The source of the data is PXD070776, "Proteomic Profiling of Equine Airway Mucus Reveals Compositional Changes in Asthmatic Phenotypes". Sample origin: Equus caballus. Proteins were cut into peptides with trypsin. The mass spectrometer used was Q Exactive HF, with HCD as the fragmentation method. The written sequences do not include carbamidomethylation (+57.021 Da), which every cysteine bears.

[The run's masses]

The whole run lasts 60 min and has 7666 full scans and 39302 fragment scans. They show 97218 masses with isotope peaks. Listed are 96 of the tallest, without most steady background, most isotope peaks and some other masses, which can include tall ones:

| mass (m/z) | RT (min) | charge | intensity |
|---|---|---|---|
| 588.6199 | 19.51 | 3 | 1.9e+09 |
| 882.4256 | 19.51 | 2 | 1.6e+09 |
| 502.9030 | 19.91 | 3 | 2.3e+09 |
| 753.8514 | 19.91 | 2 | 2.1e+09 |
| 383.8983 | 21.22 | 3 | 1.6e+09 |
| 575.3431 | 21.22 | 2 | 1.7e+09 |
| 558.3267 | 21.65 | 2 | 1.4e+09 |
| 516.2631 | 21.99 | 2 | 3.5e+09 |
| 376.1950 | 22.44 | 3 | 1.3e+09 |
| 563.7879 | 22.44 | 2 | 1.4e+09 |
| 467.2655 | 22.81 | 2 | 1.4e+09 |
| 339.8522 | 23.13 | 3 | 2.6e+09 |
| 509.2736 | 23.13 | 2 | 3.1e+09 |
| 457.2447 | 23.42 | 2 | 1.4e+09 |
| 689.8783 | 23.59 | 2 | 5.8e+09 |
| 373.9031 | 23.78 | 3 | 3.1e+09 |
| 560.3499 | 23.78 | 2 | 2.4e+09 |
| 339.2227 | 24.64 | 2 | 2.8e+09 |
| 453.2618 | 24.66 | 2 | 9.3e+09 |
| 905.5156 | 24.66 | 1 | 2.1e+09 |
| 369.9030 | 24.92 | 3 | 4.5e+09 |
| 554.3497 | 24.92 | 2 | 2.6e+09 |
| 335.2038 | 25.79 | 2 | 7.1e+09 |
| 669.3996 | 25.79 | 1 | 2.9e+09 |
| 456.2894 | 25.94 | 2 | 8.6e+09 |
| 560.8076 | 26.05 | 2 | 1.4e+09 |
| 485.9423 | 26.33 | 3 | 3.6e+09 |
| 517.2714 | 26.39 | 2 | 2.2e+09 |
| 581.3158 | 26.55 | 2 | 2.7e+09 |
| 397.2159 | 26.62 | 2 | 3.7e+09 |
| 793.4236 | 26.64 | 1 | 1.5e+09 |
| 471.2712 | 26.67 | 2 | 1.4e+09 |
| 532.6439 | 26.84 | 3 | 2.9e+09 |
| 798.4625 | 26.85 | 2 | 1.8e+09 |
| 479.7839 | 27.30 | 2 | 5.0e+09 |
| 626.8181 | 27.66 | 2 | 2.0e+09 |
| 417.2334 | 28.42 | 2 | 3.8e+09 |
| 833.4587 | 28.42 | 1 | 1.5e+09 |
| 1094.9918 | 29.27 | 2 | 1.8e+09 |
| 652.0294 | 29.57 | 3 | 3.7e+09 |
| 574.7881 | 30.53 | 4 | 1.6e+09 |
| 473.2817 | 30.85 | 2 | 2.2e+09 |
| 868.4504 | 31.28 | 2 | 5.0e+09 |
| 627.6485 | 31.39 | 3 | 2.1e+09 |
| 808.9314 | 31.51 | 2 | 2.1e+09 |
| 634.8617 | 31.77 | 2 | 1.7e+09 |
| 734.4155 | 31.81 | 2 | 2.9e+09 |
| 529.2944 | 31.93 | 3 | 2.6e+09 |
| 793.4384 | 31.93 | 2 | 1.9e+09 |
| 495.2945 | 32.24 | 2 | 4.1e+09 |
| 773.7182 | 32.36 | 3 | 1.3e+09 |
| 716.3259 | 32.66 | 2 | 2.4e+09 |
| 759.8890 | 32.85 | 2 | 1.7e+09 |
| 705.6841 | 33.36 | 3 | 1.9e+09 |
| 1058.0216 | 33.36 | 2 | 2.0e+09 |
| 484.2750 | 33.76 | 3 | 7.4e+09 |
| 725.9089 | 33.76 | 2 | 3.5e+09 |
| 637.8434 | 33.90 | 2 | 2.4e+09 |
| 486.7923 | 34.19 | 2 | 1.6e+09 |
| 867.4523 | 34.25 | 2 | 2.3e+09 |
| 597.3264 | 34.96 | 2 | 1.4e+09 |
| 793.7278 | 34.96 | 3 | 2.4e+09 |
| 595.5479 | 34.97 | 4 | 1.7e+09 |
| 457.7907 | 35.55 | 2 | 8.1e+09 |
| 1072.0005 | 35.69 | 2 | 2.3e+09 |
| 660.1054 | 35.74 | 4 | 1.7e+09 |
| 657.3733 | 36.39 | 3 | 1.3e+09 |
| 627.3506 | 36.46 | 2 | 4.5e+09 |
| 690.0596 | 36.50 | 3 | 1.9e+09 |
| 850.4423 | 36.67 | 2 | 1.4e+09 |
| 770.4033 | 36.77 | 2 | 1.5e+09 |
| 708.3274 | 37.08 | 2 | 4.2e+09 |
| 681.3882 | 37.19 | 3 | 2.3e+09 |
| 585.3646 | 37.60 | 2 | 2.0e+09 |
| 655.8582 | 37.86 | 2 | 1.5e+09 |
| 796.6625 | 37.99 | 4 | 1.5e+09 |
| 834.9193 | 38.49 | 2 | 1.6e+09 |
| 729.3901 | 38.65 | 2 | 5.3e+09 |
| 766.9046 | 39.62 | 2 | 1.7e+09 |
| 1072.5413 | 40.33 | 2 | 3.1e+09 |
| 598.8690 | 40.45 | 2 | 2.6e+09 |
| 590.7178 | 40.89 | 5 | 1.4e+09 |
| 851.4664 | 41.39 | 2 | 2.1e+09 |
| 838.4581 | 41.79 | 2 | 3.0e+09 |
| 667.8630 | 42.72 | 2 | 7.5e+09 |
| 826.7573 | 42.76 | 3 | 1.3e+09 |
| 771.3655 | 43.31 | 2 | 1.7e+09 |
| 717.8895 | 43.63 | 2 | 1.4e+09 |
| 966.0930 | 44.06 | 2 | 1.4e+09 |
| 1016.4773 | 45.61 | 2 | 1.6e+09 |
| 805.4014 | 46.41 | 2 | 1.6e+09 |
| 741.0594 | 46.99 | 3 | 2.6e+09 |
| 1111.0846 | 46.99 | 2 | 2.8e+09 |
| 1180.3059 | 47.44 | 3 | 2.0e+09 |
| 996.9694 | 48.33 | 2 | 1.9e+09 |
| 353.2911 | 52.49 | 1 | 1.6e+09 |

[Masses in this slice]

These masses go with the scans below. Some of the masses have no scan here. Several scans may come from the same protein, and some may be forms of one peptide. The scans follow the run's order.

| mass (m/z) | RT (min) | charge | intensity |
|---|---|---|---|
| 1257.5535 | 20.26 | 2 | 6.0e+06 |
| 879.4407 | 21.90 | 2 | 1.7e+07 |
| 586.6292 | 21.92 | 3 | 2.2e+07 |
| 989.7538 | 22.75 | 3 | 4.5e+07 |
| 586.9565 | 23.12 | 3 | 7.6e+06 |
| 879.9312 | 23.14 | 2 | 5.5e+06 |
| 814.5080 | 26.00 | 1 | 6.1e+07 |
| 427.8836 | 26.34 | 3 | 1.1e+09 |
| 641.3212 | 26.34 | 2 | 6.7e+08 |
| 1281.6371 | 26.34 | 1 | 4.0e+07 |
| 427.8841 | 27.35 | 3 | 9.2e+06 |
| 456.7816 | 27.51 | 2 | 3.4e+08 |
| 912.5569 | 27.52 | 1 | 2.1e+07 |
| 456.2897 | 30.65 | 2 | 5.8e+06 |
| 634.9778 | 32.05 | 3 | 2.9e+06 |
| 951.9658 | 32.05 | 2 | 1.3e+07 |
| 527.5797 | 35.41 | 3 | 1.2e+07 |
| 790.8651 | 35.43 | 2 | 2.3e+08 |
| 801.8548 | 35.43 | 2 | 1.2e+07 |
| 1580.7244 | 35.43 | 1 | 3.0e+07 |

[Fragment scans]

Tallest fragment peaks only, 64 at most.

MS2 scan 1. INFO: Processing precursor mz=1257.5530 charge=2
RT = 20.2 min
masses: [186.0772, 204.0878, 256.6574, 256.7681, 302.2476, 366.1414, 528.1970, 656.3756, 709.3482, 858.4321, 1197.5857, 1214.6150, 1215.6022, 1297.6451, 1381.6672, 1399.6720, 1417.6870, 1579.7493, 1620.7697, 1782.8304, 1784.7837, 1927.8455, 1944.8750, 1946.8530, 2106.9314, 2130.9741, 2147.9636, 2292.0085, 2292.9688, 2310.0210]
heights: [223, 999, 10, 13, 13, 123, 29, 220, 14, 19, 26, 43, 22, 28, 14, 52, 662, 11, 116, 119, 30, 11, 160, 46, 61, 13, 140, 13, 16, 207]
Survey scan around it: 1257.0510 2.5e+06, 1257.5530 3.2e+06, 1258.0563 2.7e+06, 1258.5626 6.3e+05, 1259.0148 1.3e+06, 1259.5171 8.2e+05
Matches: {"ENISDPTSPVR plus an N-glycan near 1298 Da; its composition is open, taking the precursor as the M+1 isotope peak": 0.90}
Protein: Joining chain of multimeric IgA and IgM (A0A9L0RV55)
Fragment assignments:
186.0772: oxonium HexNAc-H2O
204.0878: oxonium HexNAc
366.1414: oxonium HexHexNAc
528.1970: oxonium Hex2HexNAc
656.3756: y6
709.3482: Y1²⁺
858.4321: y8
1214.6150: Y0
1417.6870: Y1
1620.7697: Y2
1782.8304: Y3
1944.8750: Y4
2106.9314: Y5

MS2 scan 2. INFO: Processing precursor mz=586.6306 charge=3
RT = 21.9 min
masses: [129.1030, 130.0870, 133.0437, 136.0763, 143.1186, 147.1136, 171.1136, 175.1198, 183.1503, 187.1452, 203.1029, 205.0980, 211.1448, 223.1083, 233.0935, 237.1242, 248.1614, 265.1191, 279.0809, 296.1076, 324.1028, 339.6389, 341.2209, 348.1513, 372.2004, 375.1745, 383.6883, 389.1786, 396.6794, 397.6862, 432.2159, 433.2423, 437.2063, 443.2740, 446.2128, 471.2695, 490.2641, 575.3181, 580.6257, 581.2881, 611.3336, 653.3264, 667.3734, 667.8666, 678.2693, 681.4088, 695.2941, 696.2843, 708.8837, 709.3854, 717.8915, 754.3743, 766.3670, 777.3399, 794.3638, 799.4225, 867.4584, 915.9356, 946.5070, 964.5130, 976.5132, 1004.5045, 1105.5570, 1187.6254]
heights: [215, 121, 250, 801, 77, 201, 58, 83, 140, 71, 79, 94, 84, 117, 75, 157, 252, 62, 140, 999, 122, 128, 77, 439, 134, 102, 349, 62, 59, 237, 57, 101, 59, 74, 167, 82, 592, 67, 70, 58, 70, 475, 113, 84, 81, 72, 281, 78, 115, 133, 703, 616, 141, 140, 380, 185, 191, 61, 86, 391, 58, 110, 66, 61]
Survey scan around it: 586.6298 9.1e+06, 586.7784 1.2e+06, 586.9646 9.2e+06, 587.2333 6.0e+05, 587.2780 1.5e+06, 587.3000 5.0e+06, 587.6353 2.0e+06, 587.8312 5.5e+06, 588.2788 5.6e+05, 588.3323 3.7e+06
Matches: {"CYTNRVPLTYGGQTK": 0.99}
Protein: Joining chain of multimeric IgA and IgM (A0A9L0RV55)
Fragment assignments:
129.1030: y1-H2O
130.0870: y1-NH3
133.0437: a1
136.0763: imm Y
147.1136: y1
183.1503: int PL-CO
211.1448: int PL
237.1242: y5-NH3²⁺
248.1614: y2
265.1191: int YT
296.1076: a2
324.1028: b2
339.6389: b5-NH3²⁺
348.1513: b5²⁺
372.2004: int TNR
397.6862: b6²⁺
433.2423: y4
437.2063: b7-H2O²⁺
446.2128: b7²⁺
471.2695: int TNRV
490.2641: y5
580.6257: prec-H2O³⁺
653.3264: y6
667.3734: y12²⁺
678.2693: b5-NH3
695.2941: b5
708.8837: y13-H2O²⁺
709.3854: y13-H2O²⁺+i
717.8915: y13²⁺
754.3743: y7
766.3670: a6
777.3399: b6-NH3
794.3638: b6
799.4225: y14²⁺
867.4584: y8
946.5070: y9-H2O
964.5130: y9
976.5132: a8
1004.5045: b8
1105.5570: b9

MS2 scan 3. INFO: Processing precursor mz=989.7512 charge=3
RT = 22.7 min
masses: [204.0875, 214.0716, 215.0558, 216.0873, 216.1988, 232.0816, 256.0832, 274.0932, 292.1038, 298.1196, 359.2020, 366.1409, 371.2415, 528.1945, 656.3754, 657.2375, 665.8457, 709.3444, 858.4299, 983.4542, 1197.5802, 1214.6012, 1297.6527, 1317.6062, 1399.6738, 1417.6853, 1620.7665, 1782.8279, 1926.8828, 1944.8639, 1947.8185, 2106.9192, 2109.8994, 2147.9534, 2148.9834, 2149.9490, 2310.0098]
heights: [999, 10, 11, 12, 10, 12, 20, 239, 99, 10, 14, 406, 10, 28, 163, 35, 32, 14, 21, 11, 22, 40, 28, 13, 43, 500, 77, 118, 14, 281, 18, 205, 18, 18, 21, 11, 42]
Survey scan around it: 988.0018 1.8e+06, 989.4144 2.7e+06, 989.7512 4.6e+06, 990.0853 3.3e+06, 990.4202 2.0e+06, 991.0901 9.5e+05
Matches: {"EN[Glycan:HexNAc4Hex4NeuAc1]ISDPTSPVR as its M+1 isotope": 0.90}
Protein: Joining chain of multimeric IgA and IgM (A0A9L0RV55)
Fragment assignments:
204.0875: oxonium HexNAc
274.0932: oxonium NeuAc-H2O
292.1038: oxonium NeuAc
366.1409: oxonium HexHexNAc
371.2415: y3
528.1945: oxonium Hex2HexNAc
656.3754: y6
657.2375: oxonium HexHexNAcNeuAc
709.3444: Y1²⁺
858.4299: y8
1214.6012: Y0
1417.6853: Y1
1620.7665: Y2
1782.8279: Y3
1944.8639: Y4
2106.9192: Y5

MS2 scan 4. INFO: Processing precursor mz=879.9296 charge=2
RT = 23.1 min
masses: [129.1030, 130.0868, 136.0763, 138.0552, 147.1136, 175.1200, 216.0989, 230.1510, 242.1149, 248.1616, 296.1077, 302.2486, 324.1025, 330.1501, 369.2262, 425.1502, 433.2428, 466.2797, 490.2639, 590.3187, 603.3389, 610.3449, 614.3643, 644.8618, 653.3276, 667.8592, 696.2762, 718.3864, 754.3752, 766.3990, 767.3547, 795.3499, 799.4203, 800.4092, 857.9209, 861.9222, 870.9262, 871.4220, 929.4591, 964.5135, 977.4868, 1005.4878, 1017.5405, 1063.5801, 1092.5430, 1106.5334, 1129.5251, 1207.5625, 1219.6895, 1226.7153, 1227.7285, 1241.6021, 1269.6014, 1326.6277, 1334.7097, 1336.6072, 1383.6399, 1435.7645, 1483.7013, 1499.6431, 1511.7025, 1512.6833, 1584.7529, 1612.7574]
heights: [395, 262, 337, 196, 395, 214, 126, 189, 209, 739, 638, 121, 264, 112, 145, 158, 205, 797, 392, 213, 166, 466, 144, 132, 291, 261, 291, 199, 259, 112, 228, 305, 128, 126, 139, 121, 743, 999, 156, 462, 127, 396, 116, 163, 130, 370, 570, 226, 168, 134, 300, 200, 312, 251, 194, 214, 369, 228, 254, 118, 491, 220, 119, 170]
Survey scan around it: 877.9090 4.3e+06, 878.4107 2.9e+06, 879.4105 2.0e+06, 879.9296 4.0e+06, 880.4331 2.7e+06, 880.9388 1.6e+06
Relative to scan 2, this peptide measures about 0.97 Da heavier. Shared peaks include that scan's b2, y1, y2, y4, y5, y6, y7 and y9. Shifted by that mass, divided by the ion's charge: scan 2's b5 to 696.2762, b6 to 795.3499, b8 to 1005.4878, b9 to 1106.5334, y12²⁺ to 667.8592.
Matches: {"CYTN[Deamidated]RVPLTYGGQTK": 0.99}
Protein: Joining chain of multimeric IgA and IgM (A0A9L0RV55)
Fragment assignments:
129.1030: y1-H2O
130.0868: y1-NH3
136.0763: imm Y
147.1136: y1
230.1510: y2-H2O
248.1616: y2
296.1077: a2
324.1025: b2
425.1502: b3
433.2428: y4
490.2639: y5
610.3449: y11²⁺
653.3276: y6
667.8592: y12²⁺
696.2762: b5
718.3864: y13²⁺
754.3752: y7
767.3547: a6
795.3499: b6
870.9262: prec-H2O²⁺
871.4220: prec-NH3²⁺
964.5135: y9
977.4868: a8
1005.4878: b8
1063.5801: y10
1106.5334: b9
1219.6895: y11
1241.6021: a10
1269.6014: b10
1326.6277: b11
1334.7097: y12
1383.6399: b12
1435.7645: y13
1483.7013: a13
1511.7025: b13
1584.7529: a14
1612.7574: b14

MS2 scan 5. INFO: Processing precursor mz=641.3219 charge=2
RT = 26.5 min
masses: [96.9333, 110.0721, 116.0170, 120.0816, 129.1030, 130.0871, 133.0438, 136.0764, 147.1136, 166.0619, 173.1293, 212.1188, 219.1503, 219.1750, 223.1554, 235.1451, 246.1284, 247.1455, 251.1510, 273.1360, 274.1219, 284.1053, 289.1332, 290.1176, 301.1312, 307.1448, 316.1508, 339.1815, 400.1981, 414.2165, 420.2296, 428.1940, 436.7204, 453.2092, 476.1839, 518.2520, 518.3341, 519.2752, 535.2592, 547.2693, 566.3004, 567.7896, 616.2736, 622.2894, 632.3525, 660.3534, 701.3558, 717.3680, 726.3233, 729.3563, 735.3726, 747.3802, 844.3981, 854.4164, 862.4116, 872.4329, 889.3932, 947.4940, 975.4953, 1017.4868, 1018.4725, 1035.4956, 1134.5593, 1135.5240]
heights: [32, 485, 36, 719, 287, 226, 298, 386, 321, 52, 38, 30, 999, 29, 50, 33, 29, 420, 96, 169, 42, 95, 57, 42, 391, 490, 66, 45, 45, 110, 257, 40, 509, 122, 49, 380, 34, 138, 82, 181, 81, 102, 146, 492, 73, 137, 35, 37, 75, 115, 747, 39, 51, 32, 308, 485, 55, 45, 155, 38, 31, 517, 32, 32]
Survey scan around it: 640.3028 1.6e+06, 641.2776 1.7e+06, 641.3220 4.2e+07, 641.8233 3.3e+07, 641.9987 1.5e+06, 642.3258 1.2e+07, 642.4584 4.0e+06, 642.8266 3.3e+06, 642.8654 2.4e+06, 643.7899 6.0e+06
Matches: {"FVYHLSDLCK": 0.99}
Protein: Joining chain of multimeric IgA and IgM (A0A9L0RV55)
Fragment assignments:
110.0721: imm H
120.0816: imm F
129.1030: y1-H2O
130.0871: y1-NH3
133.0438: imm C(cam)
136.0764: imm Y
147.1136: y1
219.1503: a2
223.1554: int HL-CO
246.1284: int LC-CO
247.1455: b2
251.1510: int HL
273.1360: int YH-CO
274.1219: int LC
289.1332: y2-H2O
290.1176: y2-NH3
301.1312: int YH
307.1448: y2
316.1508: int LSD
400.1981: int VYH
414.2165: int YHL
420.2296: y3
436.7204: y7²⁺
453.2092: int HLSD
476.1839: int SDLC
518.2520: y8²⁺
519.2752: a4
535.2592: y4
547.2693: b4
567.7896: y9²⁺
622.2894: y5
660.3534: b5
717.3680: y6-H2O
735.3726: y6
747.3802: b6
844.3981: b7-H2O
854.4164: y7-H2O
862.4116: b7
872.4329: y7
975.4953: b8
1017.4868: y8-H2O
1018.4725: y8-NH3
1035.4956: y8
1134.5593: y9
1135.5240: b9

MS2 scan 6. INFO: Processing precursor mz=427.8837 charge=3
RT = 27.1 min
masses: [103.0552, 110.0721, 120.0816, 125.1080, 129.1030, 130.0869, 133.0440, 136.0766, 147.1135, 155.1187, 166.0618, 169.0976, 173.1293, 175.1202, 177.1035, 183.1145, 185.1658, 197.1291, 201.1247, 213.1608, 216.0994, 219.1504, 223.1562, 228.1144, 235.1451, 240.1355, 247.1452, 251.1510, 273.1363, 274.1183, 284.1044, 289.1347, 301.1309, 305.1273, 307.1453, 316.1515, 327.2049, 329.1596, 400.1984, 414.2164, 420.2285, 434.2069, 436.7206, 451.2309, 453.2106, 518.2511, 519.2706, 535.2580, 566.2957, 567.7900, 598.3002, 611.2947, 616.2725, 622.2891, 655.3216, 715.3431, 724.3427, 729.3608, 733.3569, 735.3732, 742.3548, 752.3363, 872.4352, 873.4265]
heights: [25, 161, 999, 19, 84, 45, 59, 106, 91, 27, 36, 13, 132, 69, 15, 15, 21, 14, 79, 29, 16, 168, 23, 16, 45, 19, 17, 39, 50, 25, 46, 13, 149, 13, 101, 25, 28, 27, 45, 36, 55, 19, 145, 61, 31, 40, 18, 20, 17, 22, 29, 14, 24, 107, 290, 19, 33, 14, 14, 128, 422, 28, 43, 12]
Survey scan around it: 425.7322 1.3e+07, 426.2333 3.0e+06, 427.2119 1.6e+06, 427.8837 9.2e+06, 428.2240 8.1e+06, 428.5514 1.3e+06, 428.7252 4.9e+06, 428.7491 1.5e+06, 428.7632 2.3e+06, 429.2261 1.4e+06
Same neutral mass as scan 5, in a different charge state. Recurring here: scan 5's y3, y4, y5, y6, y7, y7²⁺, y8²⁺ and y9²⁺.
Matches: {"FVYHLSDLCK": 0.99}
Protein: Joining chain of multimeric IgA and IgM (A0A9L0RV55)
Fragment assignments:
110.0721: imm H
120.0816: imm F
129.1030: y1-H2O
130.0869: y1-NH3
133.0440: imm C(cam)
136.0766: imm Y
147.1135: y1
173.1293: int LS-CO
183.1145: int LS-H2O
201.1247: int LS
219.1504: a2
223.1562: int HL-CO
247.1452: b2
251.1510: int HL
273.1363: int YH-CO
289.1347: y2-H2O
301.1309: int YH
307.1453: y2
316.1515: int LSD
400.1984: int VYH
414.2164: int YHL
420.2285: y3
436.7206: y7²⁺
453.2106: int HLSD
518.2511: y8²⁺
535.2580: y4
567.7900: y9²⁺
622.2891: y5
735.3732: y6
872.4352: y7

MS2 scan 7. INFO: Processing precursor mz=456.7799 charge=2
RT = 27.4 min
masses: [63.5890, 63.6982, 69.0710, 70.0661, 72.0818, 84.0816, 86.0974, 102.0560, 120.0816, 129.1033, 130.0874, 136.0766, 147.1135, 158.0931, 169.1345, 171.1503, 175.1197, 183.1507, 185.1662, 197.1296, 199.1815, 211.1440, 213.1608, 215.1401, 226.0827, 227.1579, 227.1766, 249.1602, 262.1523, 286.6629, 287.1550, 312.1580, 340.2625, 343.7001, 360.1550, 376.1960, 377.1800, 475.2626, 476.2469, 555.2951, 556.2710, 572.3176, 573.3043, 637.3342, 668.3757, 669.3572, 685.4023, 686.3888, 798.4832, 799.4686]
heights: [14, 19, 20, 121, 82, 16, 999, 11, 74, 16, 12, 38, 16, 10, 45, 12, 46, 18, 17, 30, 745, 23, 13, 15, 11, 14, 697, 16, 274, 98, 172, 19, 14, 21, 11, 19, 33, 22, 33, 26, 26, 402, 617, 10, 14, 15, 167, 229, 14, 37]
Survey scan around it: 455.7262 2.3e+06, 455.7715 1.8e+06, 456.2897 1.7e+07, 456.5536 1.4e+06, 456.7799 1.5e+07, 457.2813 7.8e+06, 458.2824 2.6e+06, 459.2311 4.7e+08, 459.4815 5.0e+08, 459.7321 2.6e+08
Matches: {"IIIPVN[Deamidated]SR": 0.99}
Protein: Joining chain of multimeric IgA and IgM (A0A9L0RV55)
Fragment assignments:
70.0661: imm P
72.0818: imm V
86.0974: imm L/I
158.0931: y1-NH3
169.1345: int PV-CO
175.1197: y1
183.1507: int IP-CO
197.1296: int PV
199.1815: a2
211.1440: int IP
227.1766: b2
262.1523: y2
287.1550: y5²⁺
312.1580: int PVN[Deamidated]
340.2625: b3
343.7001: y6²⁺
360.1550: y3-NH3
377.1800: y3
476.2469: y4
555.2951: y5-H2O
556.2710: y5-NH3
573.3043: y5
668.3757: y6-H2O
669.3572: y6-NH3
686.3888: y6
799.4686: y7

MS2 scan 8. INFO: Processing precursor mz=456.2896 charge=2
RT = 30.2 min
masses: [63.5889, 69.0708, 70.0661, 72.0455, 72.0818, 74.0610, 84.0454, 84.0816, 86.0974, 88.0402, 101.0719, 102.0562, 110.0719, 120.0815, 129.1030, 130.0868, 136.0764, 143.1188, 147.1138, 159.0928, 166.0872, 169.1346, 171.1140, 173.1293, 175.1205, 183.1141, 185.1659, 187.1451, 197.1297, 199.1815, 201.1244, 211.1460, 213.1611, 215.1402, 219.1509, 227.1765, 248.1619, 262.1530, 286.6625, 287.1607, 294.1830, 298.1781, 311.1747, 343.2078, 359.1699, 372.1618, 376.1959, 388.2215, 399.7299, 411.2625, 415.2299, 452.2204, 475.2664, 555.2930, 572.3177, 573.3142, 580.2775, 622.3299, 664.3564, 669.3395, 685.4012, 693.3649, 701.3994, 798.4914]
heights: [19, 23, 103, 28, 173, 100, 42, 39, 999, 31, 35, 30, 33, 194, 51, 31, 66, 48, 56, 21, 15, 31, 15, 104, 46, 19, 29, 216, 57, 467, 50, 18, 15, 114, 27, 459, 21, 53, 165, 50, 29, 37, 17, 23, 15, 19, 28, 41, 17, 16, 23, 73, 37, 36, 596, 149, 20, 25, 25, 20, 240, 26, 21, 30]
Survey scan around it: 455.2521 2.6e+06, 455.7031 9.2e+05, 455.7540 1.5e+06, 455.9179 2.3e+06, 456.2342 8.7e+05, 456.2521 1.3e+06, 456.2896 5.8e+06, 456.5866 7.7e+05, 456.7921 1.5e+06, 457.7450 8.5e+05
Compared with scan 7, this peptide measures about 0.98 Da lighter. Recurring here: scan 7's b2, y1 and y2. Shifted by that mass, divided by the ion's charge: scan 7's y3 to 376.1959, y4 to 475.2664, y5 to 572.3177, y5²⁺ to 286.6625, y6 to 685.4012.
Matches: {"IIIPVNSR": 0.99}
Protein: Joining chain of multimeric IgA and IgM (A0A9L0RV55)
Fragment assignments:
70.0661: imm P
72.0818: imm V
86.0974: imm L/I
169.1346: int PV-CO
175.1205: y1
197.1297: int PV
199.1815: a2
211.1460: int IP
227.1765: b2
262.1530: y2
286.6625: y5²⁺
311.1747: int PVN
343.2078: y6²⁺
359.1699: y3-NH3
376.1959: y3
475.2664: y4
555.2930: y5-NH3
572.3177: y5
685.4012: y6
798.4914: y7

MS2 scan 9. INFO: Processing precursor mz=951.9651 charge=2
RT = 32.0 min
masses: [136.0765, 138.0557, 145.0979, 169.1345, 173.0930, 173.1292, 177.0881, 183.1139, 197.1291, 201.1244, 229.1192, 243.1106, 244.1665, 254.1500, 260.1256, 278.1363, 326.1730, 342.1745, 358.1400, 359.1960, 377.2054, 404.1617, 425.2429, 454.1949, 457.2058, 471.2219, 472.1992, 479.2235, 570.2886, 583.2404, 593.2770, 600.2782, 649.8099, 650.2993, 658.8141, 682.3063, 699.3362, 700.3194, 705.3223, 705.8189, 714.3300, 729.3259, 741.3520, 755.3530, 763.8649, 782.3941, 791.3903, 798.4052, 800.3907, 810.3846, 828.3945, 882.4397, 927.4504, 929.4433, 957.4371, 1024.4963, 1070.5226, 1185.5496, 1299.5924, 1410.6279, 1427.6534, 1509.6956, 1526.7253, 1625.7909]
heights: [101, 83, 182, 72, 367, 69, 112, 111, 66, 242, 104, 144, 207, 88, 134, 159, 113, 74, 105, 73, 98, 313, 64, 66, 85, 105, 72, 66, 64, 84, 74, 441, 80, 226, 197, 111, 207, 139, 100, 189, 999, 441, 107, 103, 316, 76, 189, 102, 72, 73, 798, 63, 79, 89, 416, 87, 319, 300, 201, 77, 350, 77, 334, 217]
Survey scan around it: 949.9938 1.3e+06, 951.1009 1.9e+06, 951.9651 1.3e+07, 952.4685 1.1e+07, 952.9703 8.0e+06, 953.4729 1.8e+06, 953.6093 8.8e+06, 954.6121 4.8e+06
Matches: {"KCDPVEVELDNQVVTAS": 0.99}
Protein: Joining chain of multimeric IgA and IgM (A0A9L0RV55)
Fragment assignments:
145.0979: int TA-CO
169.1345: int PV-CO
173.0930: int TA
173.1292: int VT-CO
177.0881: y2
183.1139: int VT-H2O
197.1291: int PV
201.1244: int VT
229.1192: int VE
243.1106: int NQ
260.1256: y3-H2O
278.1363: y3
326.1730: int PVE
358.1400: int DNQ
359.1960: y4-H2O
377.2054: y4
404.1617: b3
425.2429: int PVEV
457.2058: int DNQV
471.2219: int LDNQ
479.2235: b8²⁺
593.2770: b10²⁺
600.2782: b5
650.2993: b11²⁺
705.3223: b12-H2O²⁺
705.8189: b12-NH3²⁺
714.3300: b12²⁺
729.3259: b6
755.3530: b13-NH3²⁺
763.8649: b13²⁺
810.3846: b7-H2O
828.3945: b7
929.4433: a8
957.4371: b8
1070.5226: b9
1185.5496: b10
1299.5924: b11
1410.6279: b12-NH3
1427.6534: b12
1509.6956: b13-NH3
1526.7253: b13
1625.7909: b14

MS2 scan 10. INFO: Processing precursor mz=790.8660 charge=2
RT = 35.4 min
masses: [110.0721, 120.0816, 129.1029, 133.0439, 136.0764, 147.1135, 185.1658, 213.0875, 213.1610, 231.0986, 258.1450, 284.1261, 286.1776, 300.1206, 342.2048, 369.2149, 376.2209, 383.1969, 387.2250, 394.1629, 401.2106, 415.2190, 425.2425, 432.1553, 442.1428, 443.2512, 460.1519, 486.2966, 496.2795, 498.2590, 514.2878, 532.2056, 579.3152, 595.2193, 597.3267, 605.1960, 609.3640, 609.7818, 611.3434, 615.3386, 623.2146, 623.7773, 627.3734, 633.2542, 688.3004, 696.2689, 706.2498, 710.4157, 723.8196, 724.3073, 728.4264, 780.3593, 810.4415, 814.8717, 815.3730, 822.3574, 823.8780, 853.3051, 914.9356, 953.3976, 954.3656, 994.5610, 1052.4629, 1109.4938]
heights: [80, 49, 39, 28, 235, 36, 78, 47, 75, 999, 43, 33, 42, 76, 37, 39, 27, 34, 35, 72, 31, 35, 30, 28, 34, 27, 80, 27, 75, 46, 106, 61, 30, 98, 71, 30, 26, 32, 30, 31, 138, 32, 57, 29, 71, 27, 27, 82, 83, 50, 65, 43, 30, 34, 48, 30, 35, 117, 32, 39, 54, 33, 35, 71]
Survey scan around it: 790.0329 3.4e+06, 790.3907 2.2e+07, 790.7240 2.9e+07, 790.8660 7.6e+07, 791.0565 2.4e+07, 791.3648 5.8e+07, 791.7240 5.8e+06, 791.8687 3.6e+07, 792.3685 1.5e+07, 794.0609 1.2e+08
Matches: {"IVETALTPDSCYPD": 0.99}
Protein: Joining chain of multimeric IgA and IgM (A0A9L0RV55)
Fragment assignments:
133.0439: imm C(cam)
136.0764: imm Y
185.1658: a2
213.0875: y2-H2O
213.1610: b2
231.0986: y2
286.1776: int TAL
300.1206: int PDS
342.2048: b3
387.2250: int TALT
394.1629: y3
415.2190: int ETAL
425.2425: b4-H2O
443.2512: b4
460.1519: int PDSC
486.2966: a5
496.2795: b5-H2O
514.2878: b5
609.3640: b6-H2O
623.2146: y5-H2O
627.3734: b6
710.4157: b7-H2O
728.4264: b7
853.3051: y7
954.3656: y8

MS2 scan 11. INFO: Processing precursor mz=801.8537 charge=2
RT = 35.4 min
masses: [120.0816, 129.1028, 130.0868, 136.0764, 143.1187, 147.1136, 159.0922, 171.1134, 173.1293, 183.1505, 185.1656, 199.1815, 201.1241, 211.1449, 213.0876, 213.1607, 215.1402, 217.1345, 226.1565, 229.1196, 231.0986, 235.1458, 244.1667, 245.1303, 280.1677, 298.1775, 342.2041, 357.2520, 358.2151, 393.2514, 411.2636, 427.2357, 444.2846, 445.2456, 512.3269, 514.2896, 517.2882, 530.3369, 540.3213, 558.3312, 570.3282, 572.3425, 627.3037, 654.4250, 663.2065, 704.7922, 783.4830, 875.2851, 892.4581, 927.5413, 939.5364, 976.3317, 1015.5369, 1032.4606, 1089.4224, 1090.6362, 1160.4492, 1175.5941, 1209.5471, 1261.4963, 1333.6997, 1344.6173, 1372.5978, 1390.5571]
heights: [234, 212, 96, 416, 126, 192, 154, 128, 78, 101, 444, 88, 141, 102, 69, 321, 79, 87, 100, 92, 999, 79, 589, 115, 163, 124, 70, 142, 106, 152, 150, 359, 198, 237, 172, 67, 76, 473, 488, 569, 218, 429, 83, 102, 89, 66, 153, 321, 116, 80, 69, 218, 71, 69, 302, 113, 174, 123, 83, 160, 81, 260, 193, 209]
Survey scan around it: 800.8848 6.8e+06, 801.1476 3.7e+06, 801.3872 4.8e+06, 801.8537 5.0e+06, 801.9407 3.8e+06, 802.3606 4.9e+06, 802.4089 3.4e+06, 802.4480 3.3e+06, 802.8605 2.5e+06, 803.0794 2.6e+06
Relative to scan 10, this peptide measures about 21.98 Da heavier. Recurring here: that scan's b2, b3, b5 and y2. Shifted by that mass: scan 10's y7 to 875.2851, y8 to 976.3317.
Matches: {"IVETALTPDSCYPD, carrying a sodium ion in place of a proton (+21.982 Da) at an undetermined site": 0.90}
Protein: Joining chain of multimeric IgA and IgM (A0A9L0RV55)
Fragment assignments:
136.0764: imm Y
185.1656: a2
213.0876: y2-H2O
213.1607: b2
231.0986: y2
342.2041: b3
514.2896: b5
875.2851: y7
976.3317: y8
1089.4224: y9
1160.4492: y10
1209.5471: b11
1261.4963: y11
1344.6173: a12
1372.5978: b12
1390.5571: y12

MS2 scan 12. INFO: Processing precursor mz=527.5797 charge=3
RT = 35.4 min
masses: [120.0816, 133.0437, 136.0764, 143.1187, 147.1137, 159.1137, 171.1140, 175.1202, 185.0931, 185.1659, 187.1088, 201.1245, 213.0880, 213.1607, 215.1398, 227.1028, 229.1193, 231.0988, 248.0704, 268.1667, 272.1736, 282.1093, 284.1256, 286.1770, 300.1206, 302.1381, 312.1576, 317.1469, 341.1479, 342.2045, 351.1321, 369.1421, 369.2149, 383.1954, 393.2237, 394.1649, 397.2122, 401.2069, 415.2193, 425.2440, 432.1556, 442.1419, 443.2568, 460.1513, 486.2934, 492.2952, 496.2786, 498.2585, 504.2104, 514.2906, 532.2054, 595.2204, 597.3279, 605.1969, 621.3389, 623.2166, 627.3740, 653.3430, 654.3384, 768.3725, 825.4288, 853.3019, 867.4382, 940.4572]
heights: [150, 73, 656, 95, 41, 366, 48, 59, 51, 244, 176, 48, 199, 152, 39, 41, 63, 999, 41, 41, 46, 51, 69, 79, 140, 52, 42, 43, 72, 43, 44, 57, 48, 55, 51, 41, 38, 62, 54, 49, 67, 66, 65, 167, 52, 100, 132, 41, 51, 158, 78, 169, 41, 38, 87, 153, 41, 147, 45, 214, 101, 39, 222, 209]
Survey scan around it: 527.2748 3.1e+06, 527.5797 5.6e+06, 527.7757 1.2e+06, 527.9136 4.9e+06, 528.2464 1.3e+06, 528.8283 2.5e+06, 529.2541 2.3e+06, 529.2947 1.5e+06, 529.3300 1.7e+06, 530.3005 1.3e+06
Same neutral mass as scan 10, at another charge and at about the same time. The peaks in common include that scan's b2, b3, b4, b5, b6, y2, y3 and y7.
Matches: {"IVETALTPDSCYPD": 0.99}
Protein: Joining chain of multimeric IgA and IgM (A0A9L0RV55)
Fragment assignments:
133.0437: imm C(cam)
136.0764: imm Y
185.1659: a2
201.1245: int VE-CO
213.0880: y2-H2O
213.1607: b2
215.1398: int LT
229.1193: int VE
231.0988: y2
248.0704: int SC
282.1093: int PDS-H2O
284.1256: int ETA-H2O
300.1206: int PDS
302.1381: int ETA
342.2045: b3
394.1649: y3
415.2193: int ETAL
425.2440: b4-H2O
443.2568: b4
460.1513: int PDSC
486.2934: a5
496.2786: b5-H2O
514.2906: b5
623.2166: y5-H2O
627.3740: b6
853.3019: y7
Probably mixed in: SVVDSFFPR, charge 2, m/z 527.27; its peaks: y1 175.1202, b2 187.1088, y2 272.1736, b3 286.1770, b4 401.2069, y5 653.3430, y6 768.3725, y7 867.4382

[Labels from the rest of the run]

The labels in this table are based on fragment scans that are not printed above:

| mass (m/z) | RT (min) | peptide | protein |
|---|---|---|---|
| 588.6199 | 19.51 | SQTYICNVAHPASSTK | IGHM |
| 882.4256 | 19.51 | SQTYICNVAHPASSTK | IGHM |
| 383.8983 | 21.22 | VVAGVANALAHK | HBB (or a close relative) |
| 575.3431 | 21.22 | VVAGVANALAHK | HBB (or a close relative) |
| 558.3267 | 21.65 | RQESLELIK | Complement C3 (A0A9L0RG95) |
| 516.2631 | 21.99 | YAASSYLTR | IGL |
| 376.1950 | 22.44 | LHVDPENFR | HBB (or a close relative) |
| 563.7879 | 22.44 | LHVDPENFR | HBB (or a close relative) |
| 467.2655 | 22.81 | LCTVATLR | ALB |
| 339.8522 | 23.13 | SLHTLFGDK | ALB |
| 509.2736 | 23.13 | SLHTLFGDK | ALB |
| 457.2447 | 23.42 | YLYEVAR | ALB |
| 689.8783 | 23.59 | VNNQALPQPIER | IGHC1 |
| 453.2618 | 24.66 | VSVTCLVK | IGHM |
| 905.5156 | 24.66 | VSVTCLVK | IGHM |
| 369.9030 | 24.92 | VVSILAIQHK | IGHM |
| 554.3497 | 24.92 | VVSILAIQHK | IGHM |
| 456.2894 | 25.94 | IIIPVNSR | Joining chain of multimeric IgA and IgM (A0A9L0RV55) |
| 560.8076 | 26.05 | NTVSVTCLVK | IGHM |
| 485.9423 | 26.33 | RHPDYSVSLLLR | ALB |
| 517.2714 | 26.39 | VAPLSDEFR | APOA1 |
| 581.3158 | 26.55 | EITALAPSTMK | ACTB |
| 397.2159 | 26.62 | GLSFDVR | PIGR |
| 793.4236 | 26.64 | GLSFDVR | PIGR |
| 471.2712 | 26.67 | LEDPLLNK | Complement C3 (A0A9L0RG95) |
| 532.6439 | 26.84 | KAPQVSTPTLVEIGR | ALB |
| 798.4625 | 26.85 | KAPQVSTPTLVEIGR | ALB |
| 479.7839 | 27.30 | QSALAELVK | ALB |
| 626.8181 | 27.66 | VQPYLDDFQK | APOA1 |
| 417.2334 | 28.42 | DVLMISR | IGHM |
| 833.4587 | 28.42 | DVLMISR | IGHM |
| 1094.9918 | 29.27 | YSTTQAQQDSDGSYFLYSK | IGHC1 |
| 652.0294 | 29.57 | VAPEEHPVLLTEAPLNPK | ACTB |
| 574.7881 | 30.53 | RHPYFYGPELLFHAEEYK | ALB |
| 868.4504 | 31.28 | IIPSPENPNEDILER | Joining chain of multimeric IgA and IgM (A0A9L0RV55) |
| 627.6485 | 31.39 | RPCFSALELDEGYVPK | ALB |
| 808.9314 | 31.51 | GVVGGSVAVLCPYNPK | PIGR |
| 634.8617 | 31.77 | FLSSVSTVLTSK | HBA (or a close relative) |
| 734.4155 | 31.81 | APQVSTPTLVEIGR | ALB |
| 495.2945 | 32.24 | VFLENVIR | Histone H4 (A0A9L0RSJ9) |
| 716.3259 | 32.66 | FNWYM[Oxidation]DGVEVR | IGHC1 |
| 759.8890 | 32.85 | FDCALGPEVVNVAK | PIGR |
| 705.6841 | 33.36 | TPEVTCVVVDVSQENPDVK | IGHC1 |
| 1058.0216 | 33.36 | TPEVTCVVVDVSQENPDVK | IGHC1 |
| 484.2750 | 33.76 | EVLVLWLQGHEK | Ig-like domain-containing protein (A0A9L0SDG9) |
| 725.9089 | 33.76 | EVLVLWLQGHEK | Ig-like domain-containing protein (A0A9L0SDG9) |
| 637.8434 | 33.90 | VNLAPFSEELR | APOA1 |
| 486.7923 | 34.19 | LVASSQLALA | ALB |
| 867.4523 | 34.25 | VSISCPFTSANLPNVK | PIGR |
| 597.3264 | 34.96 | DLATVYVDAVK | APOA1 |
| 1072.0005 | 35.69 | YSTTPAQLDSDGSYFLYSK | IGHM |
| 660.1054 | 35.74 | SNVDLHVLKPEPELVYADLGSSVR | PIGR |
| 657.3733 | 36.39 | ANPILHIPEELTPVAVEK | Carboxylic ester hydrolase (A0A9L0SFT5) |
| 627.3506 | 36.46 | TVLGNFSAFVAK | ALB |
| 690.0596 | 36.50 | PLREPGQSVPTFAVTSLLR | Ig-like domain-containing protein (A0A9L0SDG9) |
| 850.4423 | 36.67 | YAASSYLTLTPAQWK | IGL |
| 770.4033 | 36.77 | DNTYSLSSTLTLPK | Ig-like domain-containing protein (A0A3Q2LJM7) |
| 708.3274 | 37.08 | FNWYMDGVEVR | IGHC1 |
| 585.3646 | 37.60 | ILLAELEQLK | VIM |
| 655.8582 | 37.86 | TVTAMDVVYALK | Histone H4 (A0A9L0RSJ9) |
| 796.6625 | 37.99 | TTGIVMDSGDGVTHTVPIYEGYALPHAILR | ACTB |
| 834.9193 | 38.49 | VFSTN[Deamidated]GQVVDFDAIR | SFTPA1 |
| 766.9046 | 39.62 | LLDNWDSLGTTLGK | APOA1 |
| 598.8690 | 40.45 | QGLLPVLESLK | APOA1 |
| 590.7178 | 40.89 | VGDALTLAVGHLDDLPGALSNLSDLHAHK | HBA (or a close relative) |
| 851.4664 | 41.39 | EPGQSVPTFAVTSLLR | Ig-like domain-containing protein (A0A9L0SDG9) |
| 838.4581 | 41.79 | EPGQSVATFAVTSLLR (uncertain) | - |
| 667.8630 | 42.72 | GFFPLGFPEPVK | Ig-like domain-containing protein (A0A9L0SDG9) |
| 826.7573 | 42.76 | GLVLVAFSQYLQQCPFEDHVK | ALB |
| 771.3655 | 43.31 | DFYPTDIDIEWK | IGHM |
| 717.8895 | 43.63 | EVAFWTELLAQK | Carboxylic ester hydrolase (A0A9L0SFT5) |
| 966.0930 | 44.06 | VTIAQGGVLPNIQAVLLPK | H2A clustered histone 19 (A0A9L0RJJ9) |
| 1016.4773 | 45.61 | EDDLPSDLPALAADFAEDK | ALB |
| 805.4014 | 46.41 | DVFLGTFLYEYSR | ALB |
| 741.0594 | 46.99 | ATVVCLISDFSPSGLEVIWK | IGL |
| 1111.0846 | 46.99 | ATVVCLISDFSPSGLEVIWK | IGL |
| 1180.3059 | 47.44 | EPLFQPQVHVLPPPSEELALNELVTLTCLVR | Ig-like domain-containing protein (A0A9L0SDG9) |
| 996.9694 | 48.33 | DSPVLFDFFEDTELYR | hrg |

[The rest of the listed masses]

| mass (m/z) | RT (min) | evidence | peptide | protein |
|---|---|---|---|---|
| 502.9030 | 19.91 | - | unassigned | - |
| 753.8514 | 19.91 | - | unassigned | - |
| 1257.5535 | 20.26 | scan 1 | ENISDPTSPVR plus an N-glycan near 1298 Da; its composition is open, taking the precursor as the M+1 isotope peak | Joining chain of multimeric IgA and IgM (A0A9L0RV55) |
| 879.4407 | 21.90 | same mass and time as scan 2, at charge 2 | CYTNRVPLTYGGQTK | Joining chain of multimeric IgA and IgM (A0A9L0RV55) |
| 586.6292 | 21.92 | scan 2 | CYTNRVPLTYGGQTK | Joining chain of multimeric IgA and IgM (A0A9L0RV55) |
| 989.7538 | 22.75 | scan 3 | EN[Glycan:HexNAc4Hex4NeuAc1]ISDPTSPVR as its M+1 isotope | Joining chain of multimeric IgA and IgM (A0A9L0RV55) |
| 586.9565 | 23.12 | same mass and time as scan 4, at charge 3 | CYTN[Deamidated]RVPLTYGGQTK | Joining chain of multimeric IgA and IgM (A0A9L0RV55) |
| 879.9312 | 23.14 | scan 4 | CYTN[Deamidated]RVPLTYGGQTK | Joining chain of multimeric IgA and IgM (A0A9L0RV55) |
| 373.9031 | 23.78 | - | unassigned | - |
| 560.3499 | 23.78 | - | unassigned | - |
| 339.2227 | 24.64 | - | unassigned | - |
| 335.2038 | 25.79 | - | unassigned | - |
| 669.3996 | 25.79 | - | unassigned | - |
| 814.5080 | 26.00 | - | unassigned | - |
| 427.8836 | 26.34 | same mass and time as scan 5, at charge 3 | FVYHLSDLCK | Joining chain of multimeric IgA and IgM (A0A9L0RV55) |
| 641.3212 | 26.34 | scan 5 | FVYHLSDLCK | Joining chain of multimeric IgA and IgM (A0A9L0RV55) |
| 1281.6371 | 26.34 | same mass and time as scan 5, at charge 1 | FVYHLSDLCK | Joining chain of multimeric IgA and IgM (A0A9L0RV55) |
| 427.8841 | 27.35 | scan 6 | FVYHLSDLCK | Joining chain of multimeric IgA and IgM (A0A9L0RV55) |
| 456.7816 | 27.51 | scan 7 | IIIPVN[Deamidated]SR | Joining chain of multimeric IgA and IgM (A0A9L0RV55) |
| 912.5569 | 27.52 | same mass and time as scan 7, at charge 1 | IIIPVN[Deamidated]SR | Joining chain of multimeric IgA and IgM (A0A9L0RV55) |
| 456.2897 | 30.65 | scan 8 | IIIPVNSR | Joining chain of multimeric IgA and IgM (A0A9L0RV55) |
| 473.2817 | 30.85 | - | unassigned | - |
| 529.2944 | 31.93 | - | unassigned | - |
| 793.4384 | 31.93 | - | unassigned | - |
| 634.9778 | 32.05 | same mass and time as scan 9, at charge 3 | KCDPVEVELDNQVVTAS | Joining chain of multimeric IgA and IgM (A0A9L0RV55) |
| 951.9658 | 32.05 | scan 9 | KCDPVEVELDNQVVTAS | Joining chain of multimeric IgA and IgM (A0A9L0RV55) |
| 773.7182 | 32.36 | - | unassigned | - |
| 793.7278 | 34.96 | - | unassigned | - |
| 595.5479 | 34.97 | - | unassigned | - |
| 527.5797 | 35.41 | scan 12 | IVETALTPDSCYPD | Joining chain of multimeric IgA and IgM (A0A9L0RV55) |
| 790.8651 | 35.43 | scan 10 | IVETALTPDSCYPD | Joining chain of multimeric IgA and IgM (A0A9L0RV55) |
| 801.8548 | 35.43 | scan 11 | IVETALTPDSCYPD with a sodium ion in place of a proton (+21.982 Da); the site is not settled | Joining chain of multimeric IgA and IgM (A0A9L0RV55) |
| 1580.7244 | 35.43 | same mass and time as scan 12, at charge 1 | IVETALTPDSCYPD | Joining chain of multimeric IgA and IgM (A0A9L0RV55) |
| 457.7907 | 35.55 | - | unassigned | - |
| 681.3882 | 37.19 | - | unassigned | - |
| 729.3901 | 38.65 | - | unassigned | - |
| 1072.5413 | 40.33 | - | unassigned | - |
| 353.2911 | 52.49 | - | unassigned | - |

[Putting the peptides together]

- Scans 1, 2, 3, 4, 5, 6, 7, 8, 9, 10, 11 and 12: 6 peptides of Joining chain of multimeric IgA and IgM (A0A9L0RV55). These scans cover residues 256-274, 277-303 and 323-351 of its 351 residues.